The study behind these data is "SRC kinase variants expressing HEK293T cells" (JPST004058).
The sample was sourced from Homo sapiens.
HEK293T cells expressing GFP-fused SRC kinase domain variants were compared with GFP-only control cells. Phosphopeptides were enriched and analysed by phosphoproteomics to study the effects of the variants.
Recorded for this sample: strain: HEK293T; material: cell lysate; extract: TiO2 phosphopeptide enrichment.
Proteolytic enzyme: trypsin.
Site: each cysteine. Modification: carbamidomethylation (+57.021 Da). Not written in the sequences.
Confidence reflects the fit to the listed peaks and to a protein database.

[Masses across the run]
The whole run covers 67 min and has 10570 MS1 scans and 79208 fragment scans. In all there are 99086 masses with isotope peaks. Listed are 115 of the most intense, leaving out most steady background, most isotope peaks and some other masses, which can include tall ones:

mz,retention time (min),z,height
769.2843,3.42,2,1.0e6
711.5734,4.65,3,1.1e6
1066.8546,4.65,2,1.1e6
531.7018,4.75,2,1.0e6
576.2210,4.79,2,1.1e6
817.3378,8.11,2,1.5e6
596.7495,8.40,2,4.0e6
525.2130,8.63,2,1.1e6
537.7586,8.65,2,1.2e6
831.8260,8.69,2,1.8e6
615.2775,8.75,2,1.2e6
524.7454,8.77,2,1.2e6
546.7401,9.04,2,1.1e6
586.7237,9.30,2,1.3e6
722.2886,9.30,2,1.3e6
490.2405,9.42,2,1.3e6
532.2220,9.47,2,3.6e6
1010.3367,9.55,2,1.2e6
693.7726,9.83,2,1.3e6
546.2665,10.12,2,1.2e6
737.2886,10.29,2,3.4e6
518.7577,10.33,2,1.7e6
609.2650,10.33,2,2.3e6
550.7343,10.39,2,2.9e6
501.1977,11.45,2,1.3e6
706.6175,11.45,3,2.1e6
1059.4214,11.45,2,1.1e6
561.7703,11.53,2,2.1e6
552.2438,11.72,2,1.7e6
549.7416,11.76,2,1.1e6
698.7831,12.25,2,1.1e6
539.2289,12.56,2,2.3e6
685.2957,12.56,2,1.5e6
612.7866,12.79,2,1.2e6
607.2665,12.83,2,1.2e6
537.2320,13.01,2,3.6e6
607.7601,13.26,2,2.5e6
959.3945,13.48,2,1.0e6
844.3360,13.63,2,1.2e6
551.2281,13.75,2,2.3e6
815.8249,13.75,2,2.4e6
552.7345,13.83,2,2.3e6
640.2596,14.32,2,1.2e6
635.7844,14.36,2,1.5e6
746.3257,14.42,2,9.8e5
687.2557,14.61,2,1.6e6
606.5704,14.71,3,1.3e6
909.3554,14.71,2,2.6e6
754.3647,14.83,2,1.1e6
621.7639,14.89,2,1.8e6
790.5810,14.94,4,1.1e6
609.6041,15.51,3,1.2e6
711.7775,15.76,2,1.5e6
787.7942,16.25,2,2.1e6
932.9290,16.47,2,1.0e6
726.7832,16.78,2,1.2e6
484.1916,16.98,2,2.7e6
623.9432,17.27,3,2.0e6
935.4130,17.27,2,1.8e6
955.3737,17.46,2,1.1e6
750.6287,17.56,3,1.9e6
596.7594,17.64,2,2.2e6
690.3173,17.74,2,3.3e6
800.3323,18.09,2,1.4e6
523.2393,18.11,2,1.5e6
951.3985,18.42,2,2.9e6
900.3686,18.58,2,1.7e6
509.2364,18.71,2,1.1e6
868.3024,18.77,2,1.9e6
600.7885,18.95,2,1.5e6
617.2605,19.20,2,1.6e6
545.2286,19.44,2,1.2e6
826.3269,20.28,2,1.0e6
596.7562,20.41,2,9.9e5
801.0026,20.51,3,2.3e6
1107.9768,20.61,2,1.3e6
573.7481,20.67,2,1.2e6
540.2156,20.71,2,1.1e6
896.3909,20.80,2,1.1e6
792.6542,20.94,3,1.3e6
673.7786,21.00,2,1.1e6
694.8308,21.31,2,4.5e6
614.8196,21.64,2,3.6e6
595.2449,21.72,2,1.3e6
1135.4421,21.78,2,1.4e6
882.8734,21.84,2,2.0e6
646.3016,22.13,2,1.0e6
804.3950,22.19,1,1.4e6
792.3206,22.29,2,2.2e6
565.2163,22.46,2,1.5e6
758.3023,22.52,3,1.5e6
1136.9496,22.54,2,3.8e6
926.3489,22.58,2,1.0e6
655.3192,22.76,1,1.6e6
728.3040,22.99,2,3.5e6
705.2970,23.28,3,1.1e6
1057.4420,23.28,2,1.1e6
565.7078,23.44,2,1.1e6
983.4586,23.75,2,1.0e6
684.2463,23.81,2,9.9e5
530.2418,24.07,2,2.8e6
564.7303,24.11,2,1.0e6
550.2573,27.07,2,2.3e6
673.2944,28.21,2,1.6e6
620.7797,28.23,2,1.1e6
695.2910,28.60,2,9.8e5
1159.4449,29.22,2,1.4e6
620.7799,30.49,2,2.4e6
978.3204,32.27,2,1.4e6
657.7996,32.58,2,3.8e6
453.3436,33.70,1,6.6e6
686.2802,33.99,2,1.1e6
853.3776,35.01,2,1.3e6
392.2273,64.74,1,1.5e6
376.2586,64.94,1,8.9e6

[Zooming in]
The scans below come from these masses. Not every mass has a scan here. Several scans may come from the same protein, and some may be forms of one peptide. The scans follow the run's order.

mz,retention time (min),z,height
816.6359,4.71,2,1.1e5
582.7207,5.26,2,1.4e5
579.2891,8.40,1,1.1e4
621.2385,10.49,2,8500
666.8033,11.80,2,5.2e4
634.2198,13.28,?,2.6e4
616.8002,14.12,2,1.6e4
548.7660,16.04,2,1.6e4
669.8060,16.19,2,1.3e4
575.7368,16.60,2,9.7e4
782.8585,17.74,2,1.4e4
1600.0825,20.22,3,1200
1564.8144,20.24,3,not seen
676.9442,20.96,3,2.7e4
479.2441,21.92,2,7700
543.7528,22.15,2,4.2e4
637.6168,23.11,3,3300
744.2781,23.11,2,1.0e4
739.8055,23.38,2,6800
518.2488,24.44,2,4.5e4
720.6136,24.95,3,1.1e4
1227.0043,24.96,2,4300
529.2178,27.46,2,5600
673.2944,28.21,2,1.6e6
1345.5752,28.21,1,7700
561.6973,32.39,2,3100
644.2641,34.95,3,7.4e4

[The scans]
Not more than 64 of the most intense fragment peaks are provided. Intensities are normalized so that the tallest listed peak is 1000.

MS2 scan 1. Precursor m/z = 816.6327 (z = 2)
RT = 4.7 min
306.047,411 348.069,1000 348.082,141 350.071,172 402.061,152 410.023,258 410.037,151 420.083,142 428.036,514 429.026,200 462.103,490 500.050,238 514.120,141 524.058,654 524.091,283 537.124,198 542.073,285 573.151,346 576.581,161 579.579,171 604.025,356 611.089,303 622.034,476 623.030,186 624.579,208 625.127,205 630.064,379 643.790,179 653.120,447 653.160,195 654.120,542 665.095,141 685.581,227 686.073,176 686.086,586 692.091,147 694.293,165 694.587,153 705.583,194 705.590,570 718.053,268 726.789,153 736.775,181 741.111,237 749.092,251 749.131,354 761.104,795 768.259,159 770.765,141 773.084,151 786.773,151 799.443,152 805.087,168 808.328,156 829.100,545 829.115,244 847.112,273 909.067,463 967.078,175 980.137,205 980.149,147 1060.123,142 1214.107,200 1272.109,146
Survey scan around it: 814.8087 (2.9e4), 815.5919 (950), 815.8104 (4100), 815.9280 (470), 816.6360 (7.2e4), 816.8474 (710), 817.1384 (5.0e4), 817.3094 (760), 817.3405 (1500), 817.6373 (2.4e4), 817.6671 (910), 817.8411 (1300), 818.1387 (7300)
Proposed peptide: none found

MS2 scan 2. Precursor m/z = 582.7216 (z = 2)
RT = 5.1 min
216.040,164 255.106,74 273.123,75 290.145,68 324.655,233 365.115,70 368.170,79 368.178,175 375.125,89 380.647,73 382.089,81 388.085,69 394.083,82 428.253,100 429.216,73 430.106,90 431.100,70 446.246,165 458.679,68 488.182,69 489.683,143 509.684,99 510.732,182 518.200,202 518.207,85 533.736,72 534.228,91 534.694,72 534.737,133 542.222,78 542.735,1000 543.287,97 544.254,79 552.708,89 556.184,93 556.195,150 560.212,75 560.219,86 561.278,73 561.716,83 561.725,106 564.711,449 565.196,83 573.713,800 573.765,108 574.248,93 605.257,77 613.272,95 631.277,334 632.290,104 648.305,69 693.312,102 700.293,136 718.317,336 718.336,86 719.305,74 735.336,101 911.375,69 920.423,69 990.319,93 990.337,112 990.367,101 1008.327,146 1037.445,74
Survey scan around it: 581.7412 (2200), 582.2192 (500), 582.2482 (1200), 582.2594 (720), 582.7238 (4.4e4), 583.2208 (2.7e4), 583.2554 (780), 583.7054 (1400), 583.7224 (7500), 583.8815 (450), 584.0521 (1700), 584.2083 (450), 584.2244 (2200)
Proposed peptide: [Acetyl]-SGY[Phospho]SSDRDR - 99%
Fragment assignments:
Imm-Y(ph)	216.040
y2-NH3	273.123
y2	290.145
y5++	324.655
y6++	368.170
y3-NH3	429.216
b3	430.106
y3	446.246
y7++	489.683
y8-NH3++	509.684
y8++	518.200
precursor-H3PO4++	533.736
y4-NH3	544.254
y4	561.278
precursor-H2O++	573.713
y5-NH3	631.277
y5	648.305
y6-NH3	718.317
y6	735.336
b8	990.319

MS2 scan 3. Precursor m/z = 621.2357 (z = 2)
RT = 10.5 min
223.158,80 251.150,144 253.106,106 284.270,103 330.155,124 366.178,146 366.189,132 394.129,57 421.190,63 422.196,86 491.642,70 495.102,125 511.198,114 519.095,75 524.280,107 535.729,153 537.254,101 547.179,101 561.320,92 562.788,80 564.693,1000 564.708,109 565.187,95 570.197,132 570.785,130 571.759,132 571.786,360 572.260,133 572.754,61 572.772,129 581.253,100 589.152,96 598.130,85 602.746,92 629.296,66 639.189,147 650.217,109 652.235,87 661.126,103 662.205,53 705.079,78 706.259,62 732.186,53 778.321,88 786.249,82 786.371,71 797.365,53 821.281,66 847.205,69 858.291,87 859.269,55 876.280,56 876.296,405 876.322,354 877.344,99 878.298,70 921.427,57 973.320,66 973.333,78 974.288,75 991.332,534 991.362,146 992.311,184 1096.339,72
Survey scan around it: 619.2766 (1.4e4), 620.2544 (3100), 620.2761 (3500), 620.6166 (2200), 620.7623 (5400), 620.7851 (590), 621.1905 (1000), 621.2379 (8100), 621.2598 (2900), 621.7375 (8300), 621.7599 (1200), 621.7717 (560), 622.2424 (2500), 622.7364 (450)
Proposed peptide: IHDPY[Phospho]DCNK - 99%
Fragment assignments:
a2	223.158
b2	251.150
b3	366.178
y3	421.190
internal Y[Phospho]DC	519.095
y8++	564.693
b5	706.259
b6	821.281
y6-H2O	858.291
y6-NH3	859.269
y6	876.296
y7-H2O	973.320
y7-NH3	974.288
y7	991.332

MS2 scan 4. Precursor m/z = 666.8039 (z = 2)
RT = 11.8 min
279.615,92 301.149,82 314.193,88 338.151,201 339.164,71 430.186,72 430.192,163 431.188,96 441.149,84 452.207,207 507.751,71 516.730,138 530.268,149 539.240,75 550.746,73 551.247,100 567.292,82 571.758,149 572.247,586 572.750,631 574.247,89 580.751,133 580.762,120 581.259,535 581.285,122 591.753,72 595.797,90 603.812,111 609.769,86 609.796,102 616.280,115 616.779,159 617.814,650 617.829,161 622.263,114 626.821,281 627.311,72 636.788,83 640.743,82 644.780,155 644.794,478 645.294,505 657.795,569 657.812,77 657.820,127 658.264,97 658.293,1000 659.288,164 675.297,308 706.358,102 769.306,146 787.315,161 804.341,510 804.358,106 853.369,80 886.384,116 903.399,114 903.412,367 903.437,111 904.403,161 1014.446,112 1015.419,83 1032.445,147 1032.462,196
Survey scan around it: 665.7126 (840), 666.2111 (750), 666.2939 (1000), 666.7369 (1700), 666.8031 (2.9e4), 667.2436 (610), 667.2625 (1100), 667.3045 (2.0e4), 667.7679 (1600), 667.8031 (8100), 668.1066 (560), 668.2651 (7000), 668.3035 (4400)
Proposed peptide: TAQEVETY[Phospho]RR - 99%
Fragment assignments:
b3	301.149
y2-NH3	314.193
b4	430.192
y6++	452.207
y7++	516.730
y8-H2O++	571.758
y8-NH3++	572.247
y8-NH3++ iso1	572.750
y3	574.247
y8++	580.762
y9++	616.280
y9++ iso1	616.779
precursor-H3PO4++	617.814
precursor-H2O++	657.795
y4-NH3	658.264
b6	658.293
y4	675.297
y5-NH3	787.315
y5	804.341
y6-NH3	886.384
y6	903.412
y7-H2O	1014.446
y7-NH3	1015.419
y7	1032.445

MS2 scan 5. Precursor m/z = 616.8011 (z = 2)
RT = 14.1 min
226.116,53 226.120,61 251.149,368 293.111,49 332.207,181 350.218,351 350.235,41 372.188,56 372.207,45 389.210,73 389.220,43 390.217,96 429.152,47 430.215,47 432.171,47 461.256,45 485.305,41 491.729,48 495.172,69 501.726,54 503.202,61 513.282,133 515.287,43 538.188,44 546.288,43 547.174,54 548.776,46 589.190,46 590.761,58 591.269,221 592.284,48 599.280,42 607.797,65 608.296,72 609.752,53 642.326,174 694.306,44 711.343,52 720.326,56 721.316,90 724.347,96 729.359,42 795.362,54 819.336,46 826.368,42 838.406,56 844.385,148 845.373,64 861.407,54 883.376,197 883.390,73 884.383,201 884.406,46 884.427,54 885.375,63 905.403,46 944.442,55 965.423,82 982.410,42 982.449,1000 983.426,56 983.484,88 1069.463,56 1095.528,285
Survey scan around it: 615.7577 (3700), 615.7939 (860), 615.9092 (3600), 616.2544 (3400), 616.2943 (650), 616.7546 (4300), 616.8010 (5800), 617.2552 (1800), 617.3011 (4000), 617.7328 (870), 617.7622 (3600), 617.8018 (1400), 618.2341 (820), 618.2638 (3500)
Proposed peptide: HLVYESDQNK - 99%
Fragment assignments:
b2	251.149
internal YE	293.111
b3-H2O	332.207
b3	350.218
y3-NH3	372.188
y3	389.210
y8++	491.729
internal YESD	495.172
b4	513.282
y5	591.269
precursor-H2O++	607.797
precursor-NH3++	608.296
b5	642.326
b6-H2O	711.343
y6	720.326
b6	729.359
b7-H2O	826.368
b7	844.385
y7	883.376
y7 iso1	884.383
y8-NH3	965.423
y8	982.449
b9-NH3	1069.463
y9	1095.528

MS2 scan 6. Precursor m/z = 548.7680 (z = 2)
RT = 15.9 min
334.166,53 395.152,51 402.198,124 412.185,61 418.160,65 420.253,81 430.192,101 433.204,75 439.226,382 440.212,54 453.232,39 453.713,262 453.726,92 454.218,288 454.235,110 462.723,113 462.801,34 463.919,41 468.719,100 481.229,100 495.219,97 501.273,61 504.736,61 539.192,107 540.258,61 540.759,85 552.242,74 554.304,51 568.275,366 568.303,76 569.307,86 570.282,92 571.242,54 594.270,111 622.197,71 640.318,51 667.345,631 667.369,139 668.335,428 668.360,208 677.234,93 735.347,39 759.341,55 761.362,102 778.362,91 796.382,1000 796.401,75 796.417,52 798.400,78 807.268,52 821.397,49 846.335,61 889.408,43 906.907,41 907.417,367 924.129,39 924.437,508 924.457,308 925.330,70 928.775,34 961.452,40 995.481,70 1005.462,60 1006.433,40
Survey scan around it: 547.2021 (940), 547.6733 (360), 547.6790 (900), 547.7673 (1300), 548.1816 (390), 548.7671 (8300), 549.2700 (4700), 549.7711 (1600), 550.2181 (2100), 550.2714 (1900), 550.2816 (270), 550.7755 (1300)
Against scan 4, this peptide measures about 236.07 Da lighter. Recurring here: that scan's b4. Moved by the same mass, divided by the ion's charge: scan 4's y4 to 439.226 (y3 here), y5 to 568.275 (y4 here), y6 to 667.345 (y5 here), y7 to 796.382 (y6 here), y8++ to 462.723 (y7++ here).
Proposed peptide: TAQEVETYR - 99%
Fragment assignments:
a4	402.198
b4-H2O	412.185
b4	430.192
y3	439.226
y7-H2O++	453.726
y7-NH3++	454.218
y7++	462.723
precursor-NH3++	540.258
y4	568.275
y5	667.345
b7	759.341
y6-H2O	778.362
y6	796.382
y7-NH3	907.417
y7	924.437
y8	995.481

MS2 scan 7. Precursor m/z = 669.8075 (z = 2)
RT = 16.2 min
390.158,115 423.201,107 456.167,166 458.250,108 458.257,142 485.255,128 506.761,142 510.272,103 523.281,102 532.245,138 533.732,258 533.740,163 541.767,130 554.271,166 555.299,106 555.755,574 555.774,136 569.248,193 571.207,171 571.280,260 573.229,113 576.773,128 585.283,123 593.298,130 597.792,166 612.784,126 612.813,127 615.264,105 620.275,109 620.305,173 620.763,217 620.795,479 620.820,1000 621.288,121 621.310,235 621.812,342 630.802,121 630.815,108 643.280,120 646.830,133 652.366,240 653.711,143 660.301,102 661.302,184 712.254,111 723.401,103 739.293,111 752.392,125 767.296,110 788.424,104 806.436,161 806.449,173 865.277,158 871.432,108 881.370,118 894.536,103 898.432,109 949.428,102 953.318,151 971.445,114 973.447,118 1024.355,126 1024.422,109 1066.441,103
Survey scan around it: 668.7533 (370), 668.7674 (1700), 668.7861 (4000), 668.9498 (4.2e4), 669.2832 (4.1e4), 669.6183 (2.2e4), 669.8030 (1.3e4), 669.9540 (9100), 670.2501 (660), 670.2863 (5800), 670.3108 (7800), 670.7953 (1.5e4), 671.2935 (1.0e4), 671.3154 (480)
Proposed peptide: VEHS[Phospho]PGPPPVDK - 99%
Fragment assignments:
y4	458.257
y10-H3PO4++	506.761
b5-H3PO4	532.245
y10++	555.755
y11-H3PO4++	571.280
y11++	620.275
precursor-H3PO4++	620.820
y6	652.366
precursor-NH3++	661.302
y8-H2O	788.424
y8	806.436
b8	881.370
y9	973.447

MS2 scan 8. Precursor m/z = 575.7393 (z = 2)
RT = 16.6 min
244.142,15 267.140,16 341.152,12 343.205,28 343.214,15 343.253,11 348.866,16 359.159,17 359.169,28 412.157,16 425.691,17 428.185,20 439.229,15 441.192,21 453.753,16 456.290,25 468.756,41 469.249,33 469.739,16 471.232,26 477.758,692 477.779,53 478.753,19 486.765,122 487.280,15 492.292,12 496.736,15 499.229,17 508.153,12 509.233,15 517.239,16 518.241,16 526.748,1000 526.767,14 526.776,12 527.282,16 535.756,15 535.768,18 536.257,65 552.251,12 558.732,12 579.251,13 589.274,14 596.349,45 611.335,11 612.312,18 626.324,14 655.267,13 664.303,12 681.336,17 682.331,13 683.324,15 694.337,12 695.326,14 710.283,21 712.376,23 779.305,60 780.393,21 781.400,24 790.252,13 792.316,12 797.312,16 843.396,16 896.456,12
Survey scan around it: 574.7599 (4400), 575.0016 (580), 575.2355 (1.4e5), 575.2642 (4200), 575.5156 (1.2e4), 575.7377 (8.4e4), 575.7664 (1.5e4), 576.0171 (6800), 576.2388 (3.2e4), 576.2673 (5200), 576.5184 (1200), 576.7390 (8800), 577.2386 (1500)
Proposed peptide: RSDS[Phospho]AIS[Phospho]VR - 99%
Fragment assignments:
b2	244.142
b3-H2O	341.152
y3-H3PO4	343.205
b3	359.169
b4-H3PO4	428.185
y3	441.192
y4-H3PO4	456.290
b5-H3PO4	499.229
b4-H2O	508.153
precursor-H3PO4++	526.748
y4-H2O	536.257
b6-H3PO4	612.312
y6-H3PO4	694.337
b6	710.283
b7-H3PO4	779.305
y6	792.316

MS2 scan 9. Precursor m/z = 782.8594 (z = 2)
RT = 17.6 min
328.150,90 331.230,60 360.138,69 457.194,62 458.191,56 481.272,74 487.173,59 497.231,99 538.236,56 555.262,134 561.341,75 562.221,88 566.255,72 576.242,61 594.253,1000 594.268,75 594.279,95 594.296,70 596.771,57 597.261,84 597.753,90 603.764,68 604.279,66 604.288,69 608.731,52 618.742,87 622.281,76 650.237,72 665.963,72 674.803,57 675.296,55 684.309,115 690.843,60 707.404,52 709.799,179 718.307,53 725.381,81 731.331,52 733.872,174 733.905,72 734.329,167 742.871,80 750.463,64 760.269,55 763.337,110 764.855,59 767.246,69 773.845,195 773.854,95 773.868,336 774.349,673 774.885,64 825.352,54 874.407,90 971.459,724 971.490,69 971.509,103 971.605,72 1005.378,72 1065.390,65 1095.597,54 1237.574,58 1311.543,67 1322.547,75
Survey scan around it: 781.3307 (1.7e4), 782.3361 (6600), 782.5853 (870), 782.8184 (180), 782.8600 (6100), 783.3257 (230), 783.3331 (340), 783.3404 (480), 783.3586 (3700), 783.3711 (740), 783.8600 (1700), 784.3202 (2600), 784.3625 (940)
Proposed peptide: PTEEHPAY[Phospho]TQIAK - 99%
Fragment assignments:
b3	328.150
y3	331.230
internal TEE	360.138
b4	457.194
a5	566.255
b5-H2O	576.242
b5	594.253
b10-H2O++	608.731
y11-H2O++	674.803
y11-NH3++	675.296
b12++	709.799
precursor-H3PO4++	733.872
y12++	734.329
precursor-H2O++	773.854
precursor-NH3++	774.349
y7	874.407
y8	971.459
b8	1005.378
y10	1237.574

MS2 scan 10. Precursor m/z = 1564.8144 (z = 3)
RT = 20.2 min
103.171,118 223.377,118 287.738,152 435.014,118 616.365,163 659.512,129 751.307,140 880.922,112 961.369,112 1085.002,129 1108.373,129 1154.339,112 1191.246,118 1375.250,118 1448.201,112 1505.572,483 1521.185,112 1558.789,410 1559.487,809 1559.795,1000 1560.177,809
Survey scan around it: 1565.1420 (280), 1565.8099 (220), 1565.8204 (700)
Proposed peptide: no peptide assigned

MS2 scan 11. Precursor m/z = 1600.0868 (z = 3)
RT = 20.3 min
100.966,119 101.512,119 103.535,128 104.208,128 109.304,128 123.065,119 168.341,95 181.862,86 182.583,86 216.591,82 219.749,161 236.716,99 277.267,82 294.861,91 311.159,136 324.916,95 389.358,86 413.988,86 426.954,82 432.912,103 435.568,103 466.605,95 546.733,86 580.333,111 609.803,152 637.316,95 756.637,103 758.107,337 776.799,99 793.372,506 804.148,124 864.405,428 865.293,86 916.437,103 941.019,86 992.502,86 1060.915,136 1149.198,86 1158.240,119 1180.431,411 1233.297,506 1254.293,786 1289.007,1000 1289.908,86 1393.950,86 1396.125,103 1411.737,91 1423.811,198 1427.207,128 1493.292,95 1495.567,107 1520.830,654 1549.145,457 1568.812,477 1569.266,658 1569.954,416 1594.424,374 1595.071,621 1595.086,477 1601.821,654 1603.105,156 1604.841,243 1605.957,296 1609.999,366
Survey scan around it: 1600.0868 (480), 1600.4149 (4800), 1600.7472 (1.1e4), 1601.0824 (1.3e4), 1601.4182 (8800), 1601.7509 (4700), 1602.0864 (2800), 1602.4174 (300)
Proposed peptide: no confident match

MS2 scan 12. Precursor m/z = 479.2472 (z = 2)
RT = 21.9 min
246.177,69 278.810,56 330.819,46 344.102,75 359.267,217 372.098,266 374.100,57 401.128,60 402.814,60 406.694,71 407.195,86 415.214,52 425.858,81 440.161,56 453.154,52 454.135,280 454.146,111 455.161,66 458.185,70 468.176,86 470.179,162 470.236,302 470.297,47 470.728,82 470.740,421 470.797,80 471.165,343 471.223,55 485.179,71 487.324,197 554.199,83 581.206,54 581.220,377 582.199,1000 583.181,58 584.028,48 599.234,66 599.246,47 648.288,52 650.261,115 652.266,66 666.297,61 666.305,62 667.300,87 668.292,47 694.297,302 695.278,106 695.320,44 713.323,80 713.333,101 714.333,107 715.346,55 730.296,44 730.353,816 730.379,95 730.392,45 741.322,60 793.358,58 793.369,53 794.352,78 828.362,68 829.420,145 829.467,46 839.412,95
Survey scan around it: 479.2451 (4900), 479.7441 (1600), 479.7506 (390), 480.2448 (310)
Proposed peptide: QVY[Phospho]QIVK - 99%
Fragment assignments:
internal Y[Phospho]Q-CO	344.102
y3	359.267
internal Y[Phospho]Q	372.098
y6++	415.214
b3-H2O	453.154
b3-NH3	454.135
precursor-H2O++	470.236
y4-NH3	470.297
precursor-NH3++	470.728
b3	471.165
internal Y[Phospho]QI	485.179
y4	487.324
b4-H2O	581.206
b4-NH3	582.199
b5-H2O	694.297
b5-NH3	695.278
y5-NH3	713.323
y5	730.353
b6-H2O	793.369
b6-NH3	794.352
y6	829.420

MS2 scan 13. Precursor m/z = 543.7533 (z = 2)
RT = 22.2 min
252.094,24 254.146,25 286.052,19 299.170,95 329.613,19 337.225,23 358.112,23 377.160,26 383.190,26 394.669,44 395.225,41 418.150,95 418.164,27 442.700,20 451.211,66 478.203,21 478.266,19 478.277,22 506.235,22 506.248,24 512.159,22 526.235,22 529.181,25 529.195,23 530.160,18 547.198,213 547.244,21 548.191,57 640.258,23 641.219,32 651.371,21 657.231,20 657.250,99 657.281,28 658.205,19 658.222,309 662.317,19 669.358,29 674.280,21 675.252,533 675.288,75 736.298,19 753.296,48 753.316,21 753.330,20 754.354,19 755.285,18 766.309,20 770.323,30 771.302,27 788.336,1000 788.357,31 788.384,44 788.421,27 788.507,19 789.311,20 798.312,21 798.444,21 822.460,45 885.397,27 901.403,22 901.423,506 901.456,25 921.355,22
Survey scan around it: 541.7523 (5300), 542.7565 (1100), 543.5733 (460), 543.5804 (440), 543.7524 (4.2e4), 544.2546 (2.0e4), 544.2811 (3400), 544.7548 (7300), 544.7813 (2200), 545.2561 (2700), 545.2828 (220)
Proposed peptide: GQILQEY[Phospho]R - 99%
Fragment assignments:
b3	299.170
y4-NH3++	329.613
y5++	394.669
b4-NH3	395.225
y2	418.150
y6-NH3++	442.700
y6++	451.211
y7-H2O++	506.235
y3-H2O	529.181
y3-NH3	530.160
y3	547.198
y4-H2O	657.231
y4-NH3	658.222
b6	669.358
y4	675.252
y5-H2O	770.323
y5-NH3	771.302
y5	788.336
y6	901.423

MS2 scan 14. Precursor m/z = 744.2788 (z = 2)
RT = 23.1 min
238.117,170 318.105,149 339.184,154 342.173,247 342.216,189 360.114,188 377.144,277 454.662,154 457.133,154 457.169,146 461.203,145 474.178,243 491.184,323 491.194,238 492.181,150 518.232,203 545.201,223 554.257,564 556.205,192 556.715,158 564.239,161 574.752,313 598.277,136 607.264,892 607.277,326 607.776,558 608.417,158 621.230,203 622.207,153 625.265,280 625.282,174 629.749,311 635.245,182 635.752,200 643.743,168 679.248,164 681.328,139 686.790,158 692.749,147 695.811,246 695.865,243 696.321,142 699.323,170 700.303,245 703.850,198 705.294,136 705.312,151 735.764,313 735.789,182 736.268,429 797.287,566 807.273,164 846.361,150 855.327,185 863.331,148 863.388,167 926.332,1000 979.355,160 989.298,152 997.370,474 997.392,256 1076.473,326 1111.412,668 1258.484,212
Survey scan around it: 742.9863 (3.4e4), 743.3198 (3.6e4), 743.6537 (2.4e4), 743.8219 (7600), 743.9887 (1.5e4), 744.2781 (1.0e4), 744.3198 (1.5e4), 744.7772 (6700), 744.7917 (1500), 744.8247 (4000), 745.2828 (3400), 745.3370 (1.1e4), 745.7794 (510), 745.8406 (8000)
Proposed peptide: NDFNAEY[Phospho]SEYR - 95%
Fragment assignments:
b3-NH3	360.114
b3	377.144
y6-H2O++	454.662
b4	491.184
b5-NH3	545.201
y4	554.257
y8++	556.205
y9-NH3++	621.230
y9++	629.749
precursor-NH3++	735.764
precursor-NH3++ iso1	736.268
y5	797.287
y6	926.332
y7-H2O	979.355
y7	997.370
y8	1111.412
y9	1258.484

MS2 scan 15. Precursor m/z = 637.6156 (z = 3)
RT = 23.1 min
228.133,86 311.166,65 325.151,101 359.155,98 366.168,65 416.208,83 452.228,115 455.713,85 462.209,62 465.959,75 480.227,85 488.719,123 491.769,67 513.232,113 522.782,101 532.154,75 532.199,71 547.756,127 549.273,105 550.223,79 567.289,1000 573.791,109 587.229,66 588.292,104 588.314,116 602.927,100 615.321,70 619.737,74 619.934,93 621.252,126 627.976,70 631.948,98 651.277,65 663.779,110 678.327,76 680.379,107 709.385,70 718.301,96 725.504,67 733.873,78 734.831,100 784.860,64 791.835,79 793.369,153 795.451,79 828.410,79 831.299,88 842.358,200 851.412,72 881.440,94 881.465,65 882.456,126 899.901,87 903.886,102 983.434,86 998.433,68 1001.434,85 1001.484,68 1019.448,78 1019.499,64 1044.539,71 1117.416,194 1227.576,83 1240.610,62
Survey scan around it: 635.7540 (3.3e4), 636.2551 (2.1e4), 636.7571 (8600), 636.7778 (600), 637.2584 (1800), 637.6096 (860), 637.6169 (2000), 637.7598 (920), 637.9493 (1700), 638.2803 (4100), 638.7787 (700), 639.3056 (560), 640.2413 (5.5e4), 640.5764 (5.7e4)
Proposed peptide: NLTEQNS[Phospho]YSNIPHEGK - 80%; NLTEQNSYS[Phospho]NIPHEGK - 15%
Localization is not certain.
Fragment assignments for the leading candidate:
b2	228.133
b3-H2O	311.166
internal TEQ	359.155
y4-H2O	452.228
y5-H2O	549.273
y5	567.289
precursor-NH3+++	631.948
y12-H3PO4++	678.327
y6	680.379
y12-H2O++	718.301
y13++	791.835
y14-H3PO4++	793.369
y14++	842.358
y8	881.440
b9-H3PO4	1019.448
b9	1117.416
y11-H3PO4	1227.576

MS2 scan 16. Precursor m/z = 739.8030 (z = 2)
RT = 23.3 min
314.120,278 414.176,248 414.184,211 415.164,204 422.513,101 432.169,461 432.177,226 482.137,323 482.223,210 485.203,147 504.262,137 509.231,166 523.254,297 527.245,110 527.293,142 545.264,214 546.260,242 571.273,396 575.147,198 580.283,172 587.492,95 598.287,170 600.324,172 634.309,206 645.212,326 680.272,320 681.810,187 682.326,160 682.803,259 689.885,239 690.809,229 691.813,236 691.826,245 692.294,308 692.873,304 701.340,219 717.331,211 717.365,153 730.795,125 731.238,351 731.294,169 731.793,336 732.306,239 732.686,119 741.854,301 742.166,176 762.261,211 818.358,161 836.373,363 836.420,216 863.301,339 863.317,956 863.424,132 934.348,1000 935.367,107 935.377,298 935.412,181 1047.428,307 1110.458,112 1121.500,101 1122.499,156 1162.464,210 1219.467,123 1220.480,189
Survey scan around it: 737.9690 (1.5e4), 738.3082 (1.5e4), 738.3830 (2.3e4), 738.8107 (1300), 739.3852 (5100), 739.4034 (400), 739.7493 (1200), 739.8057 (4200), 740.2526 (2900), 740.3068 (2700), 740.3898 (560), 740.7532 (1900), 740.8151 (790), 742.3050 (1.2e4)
Proposed peptide: TGTGDIATCYS[Phospho]PR - 95%
Fragment assignments:
b5	432.169
y4-H3PO4	504.262
b6-H2O	527.245
b6	545.264
b7-H2O	598.287
y12-H2O++	680.272
precursor-H3PO4++	690.809
b8	717.331
precursor-H2O++	730.795
precursor-NH3++	731.294
y5	762.261
y7-H3PO4	836.373
y6	863.317
y7	934.348
y8	1047.428
y10-H3PO4	1121.500
y9	1162.464
y10	1219.467

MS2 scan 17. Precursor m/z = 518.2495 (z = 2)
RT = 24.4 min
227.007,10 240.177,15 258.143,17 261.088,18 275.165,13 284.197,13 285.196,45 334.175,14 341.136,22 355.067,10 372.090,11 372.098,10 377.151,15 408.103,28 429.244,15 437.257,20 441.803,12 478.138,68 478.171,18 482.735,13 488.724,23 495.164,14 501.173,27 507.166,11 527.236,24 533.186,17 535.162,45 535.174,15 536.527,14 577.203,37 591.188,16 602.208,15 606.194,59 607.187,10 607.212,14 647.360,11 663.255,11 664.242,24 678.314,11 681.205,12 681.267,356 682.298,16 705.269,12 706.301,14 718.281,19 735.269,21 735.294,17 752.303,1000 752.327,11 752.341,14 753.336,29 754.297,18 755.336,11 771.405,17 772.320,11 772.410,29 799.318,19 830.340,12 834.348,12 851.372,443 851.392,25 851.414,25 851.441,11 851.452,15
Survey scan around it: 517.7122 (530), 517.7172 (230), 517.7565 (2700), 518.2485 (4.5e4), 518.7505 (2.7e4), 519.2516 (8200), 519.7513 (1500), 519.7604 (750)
Proposed peptide: ALVAYY[Phospho]QK - 95%
Fragment assignments:
y2-NH3	258.143
b3	284.197
internal VAY	334.175
y4++	341.136
internal Y[Phospho]Q	372.098
internal AYY[Phospho]	478.138
y7++	482.735
y3-NH3	501.173
internal YY[Phospho]Q	535.162
internal VAYY[Phospho]	577.203
internal AYY[Phospho]Q	606.194
y4-H2O	663.255
y4-NH3	664.242
y4	681.267
y5-NH3	735.269
y5	752.303
y6-NH3	834.348
y6	851.372

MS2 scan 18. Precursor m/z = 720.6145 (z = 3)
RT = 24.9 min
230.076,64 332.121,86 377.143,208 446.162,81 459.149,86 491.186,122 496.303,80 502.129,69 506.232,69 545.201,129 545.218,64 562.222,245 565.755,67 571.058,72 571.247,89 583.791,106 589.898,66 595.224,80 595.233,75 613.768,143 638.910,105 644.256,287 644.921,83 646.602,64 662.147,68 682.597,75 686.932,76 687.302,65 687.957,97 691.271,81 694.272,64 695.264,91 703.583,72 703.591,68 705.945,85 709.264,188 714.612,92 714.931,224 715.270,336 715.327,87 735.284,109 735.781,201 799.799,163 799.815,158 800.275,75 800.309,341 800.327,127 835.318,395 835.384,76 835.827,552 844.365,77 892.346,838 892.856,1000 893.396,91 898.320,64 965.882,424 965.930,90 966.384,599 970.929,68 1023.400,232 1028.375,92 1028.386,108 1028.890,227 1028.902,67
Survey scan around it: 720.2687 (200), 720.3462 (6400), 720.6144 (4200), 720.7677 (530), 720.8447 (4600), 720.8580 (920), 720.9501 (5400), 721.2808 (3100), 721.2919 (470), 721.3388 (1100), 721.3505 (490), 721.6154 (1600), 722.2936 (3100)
Compared with scan 14, this peptide measures about 672.28 Da heavier. Recurring here: that scan's b3 and b4. Moved by the same mass, divided by the ion's charge: that scan's y8++ to 892.346 (y13++ here), y9++ to 965.882 (y14++ here).
Proposed peptide: NDFNAEY[Phospho]SEY[Phospho]RDLHAR - 99%
Fragment assignments:
b2	230.076
b3	377.143
b4	491.186
y4	496.303
b5-NH3	545.201
b5	562.222
y13+++	595.233
y9++	613.768
y14+++	644.256
y15+++	682.597
precursor-H3PO4+++	687.957
b6	691.271
precursor-H2O+++	714.612
precursor-NH3+++	714.931
precursor-NH3+++ iso1	715.270
y10++	735.284
y11++	799.799
y12++	835.318
y12++ iso1	835.827
y13++	892.346
y13++ iso1	892.856
y14++	965.882
y14++ iso1	966.384
y15++	1023.400

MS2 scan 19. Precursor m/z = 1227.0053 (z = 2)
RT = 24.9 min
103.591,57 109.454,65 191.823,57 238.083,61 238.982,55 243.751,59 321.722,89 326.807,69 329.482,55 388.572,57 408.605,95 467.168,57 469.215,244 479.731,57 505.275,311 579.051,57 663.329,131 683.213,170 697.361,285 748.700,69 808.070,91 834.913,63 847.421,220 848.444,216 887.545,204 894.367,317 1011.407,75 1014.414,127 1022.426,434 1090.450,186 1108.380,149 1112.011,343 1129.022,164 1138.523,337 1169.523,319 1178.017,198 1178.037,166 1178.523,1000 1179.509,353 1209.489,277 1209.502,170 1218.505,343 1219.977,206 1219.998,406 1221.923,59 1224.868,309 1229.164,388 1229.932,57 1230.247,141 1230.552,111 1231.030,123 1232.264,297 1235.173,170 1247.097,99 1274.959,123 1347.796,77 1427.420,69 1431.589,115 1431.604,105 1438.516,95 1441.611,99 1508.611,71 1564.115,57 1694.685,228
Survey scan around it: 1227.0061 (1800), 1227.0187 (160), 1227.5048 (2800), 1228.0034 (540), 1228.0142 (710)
Proposed peptide: RQDS[Phospho]DLVQCGVTS[Phospho]PSSAEATGK - 80%; RQDS[Phospho]DLVQCGVT[Phospho]SPSSAEATGK - 5%
Localization is not certain.
Fragment assignments for the leading candidate:
b4-H3PO4	469.215
y7	663.329
y9	847.421
b7	894.367
y10	1014.414
b8	1022.426
precursor-H3PO4++	1178.017
precursor-NH3++	1218.505
y14	1431.589
b13-H3PO4	1508.611

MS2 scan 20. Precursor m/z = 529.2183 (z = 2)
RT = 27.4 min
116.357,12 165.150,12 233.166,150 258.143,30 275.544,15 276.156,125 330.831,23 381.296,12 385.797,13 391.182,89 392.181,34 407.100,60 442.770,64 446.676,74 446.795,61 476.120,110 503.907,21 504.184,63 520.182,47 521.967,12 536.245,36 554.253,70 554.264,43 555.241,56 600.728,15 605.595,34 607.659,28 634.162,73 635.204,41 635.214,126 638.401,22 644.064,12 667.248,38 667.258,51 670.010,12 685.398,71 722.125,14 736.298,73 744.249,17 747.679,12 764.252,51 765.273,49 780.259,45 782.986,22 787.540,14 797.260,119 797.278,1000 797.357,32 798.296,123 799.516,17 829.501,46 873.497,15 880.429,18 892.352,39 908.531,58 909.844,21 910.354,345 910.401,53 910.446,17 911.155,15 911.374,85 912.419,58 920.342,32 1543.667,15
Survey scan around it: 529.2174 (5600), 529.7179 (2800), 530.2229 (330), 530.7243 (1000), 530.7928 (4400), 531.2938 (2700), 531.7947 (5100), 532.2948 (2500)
Proposed peptide: FLY[Phospho]YDEK - 99%
Fragment assignments:
a2	233.166
y2-H2O	258.143
y2	276.156
y3	391.182
internal Y[Phospho]Y	407.100
y6-H2O++	446.676
b3	504.184
internal LY[Phospho]Y	520.182
y4-H2O	536.245
y4	554.253
internal LY[Phospho]YD	635.214
b4	667.248
y5-NH3	780.259
y5	797.278
y6-H2O	892.352
y6	910.354

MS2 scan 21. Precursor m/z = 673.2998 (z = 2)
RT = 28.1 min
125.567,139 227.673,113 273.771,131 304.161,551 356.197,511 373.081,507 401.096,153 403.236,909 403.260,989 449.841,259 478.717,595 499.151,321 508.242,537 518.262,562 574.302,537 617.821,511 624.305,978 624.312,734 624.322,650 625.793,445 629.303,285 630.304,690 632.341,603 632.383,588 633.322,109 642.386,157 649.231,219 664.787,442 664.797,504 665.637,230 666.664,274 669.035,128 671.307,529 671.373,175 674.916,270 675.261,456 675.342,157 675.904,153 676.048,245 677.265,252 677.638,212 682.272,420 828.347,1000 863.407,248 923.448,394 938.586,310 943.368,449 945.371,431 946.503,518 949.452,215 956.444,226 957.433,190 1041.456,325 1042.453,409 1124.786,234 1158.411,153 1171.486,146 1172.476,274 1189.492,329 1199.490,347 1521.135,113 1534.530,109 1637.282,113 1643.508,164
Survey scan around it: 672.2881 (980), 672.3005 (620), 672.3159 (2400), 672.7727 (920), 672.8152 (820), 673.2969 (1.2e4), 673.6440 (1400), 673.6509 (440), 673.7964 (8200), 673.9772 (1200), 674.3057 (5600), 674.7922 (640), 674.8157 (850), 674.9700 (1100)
Proposed peptide: RWIY[Phospho]EDVER - 95%
Fragment assignments:
y2	304.161
y3	403.236
y4	518.262
precursor-H3PO4++	624.312
precursor-NH3++	664.787
b4-NH3	682.272
b5	828.347
b6	943.368
b7	1042.453
b8	1171.486
y8-NH3	1172.476
y8	1189.492

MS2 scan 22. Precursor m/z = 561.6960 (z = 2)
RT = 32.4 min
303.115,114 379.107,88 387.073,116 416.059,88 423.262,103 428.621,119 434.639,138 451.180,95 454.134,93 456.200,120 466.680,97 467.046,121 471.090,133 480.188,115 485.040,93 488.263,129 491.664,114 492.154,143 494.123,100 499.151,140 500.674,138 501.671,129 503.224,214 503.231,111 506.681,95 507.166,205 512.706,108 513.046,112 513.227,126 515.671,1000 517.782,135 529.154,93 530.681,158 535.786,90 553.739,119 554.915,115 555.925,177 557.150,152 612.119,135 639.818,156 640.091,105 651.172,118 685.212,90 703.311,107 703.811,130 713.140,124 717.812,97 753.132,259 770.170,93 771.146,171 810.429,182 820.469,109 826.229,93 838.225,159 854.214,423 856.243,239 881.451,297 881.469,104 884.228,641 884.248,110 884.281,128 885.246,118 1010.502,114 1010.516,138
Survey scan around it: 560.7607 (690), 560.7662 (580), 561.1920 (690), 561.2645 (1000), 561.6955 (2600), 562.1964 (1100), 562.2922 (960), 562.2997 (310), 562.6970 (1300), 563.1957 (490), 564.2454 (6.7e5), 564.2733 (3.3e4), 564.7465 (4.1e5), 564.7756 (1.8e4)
Proposed peptide: not identified

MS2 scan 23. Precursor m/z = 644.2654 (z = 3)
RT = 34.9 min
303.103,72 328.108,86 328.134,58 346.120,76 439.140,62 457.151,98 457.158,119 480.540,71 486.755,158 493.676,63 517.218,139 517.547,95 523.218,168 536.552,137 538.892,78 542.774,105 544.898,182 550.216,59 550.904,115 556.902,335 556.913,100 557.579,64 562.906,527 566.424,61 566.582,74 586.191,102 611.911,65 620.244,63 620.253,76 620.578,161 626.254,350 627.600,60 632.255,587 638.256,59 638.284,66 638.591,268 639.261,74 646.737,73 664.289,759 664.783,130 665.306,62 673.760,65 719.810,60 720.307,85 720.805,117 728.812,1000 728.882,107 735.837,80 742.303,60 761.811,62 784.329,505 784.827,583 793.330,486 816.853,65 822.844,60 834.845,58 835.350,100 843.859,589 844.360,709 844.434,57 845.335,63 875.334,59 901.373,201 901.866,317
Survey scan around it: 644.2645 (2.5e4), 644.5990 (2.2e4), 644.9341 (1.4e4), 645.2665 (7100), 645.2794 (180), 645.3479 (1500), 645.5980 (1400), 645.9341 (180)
Proposed peptide: EDTEEY[Phospho]NLRDYFEK - 85%
Fragment assignments:
b3	346.120
b4-H2O	457.158
y8++	542.774
y12+++	562.906
b5-H2O	586.191
precursor-H2O+++	638.256
precursor-NH3+++	638.591
y9++	664.289
y10-H2O++	719.810
y10-NH3++	720.307
y10-NH3++ iso1	720.805
y10++	728.812
y11-H2O++	784.329
y11-NH3++	784.827
y11++	793.330
y12-H2O++	834.845
y12-NH3++	835.350
y12++	843.859
y12++ iso1	844.360
y13++	901.373

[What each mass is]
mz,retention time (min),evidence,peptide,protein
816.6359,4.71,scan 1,unlabelled,-
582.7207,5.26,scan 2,[Acetyl]-SGY[Phospho]SSDRDR,DDX5
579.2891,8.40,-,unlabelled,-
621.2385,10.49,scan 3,IHDPY[Phospho]DCNK,BUB1B
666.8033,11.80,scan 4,TAQEVETY[Phospho]RR,DDX5
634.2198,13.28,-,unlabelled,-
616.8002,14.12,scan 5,HLVYESDQNK,CALU
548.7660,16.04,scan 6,TAQEVETYR,DDX5
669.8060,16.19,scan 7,VEHS[Phospho]PGPPPVDK,YY1AP1
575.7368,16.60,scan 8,RSDS[Phospho]AIS[Phospho]VR,TRAF7
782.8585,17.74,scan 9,PTEEHPAY[Phospho]TQIAK,SCAMP1
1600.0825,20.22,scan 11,unlabelled,-
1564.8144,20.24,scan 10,unlabelled,-
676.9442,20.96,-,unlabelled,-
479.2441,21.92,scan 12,QVY[Phospho]QIVK,NANS
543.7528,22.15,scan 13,GQILQEY[Phospho]R,ELL
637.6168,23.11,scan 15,NLTEQNS[Phospho]YSNIPHEGK (site uncertain),FAM120A (or a close relative)
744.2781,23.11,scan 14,NDFNAEY[Phospho]SEYR,ELL
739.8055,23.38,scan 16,TGTGDIATCYS[Phospho]PR,ARHGEF12
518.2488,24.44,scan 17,ALVAYY[Phospho]QK,RPS16
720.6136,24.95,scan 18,NDFNAEY[Phospho]SEY[Phospho]RDLHAR,ELL
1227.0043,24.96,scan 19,RQDS[Phospho]DLVQCGVTS[Phospho]PSSAEATGK (site uncertain),CBX8
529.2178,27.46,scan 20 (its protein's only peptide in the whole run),FLY[Phospho]YDEK,HIF1AN (rests on one peptide)
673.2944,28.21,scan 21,RWIY[Phospho]EDVER,CALU
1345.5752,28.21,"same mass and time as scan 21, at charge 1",RWIY[Phospho]EDVER,CALU
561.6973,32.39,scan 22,unlabelled,-
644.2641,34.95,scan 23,EDTEEY[Phospho]NLRDYFEK,HNRNPA3

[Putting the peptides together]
- Scans 2, 4 and 6: 3 peptides of Probable ATP-dependent RNA helicase DDX5 (DDX5, P17844). These scans cover residues 2-10 and 69-78 of its 614 residues.
- Scans 5 and 21: 2 peptides of Calumenin (CALU, O43852). These scans cover residues 103-111 and 272-281 of its 315 residues.
- Scans 13, 14 and 18: 3 peptides of RNA polymerase II elongation factor ELL (ELL, P55199). These scans cover residues 527-542 and 572-579 of its 621 residues.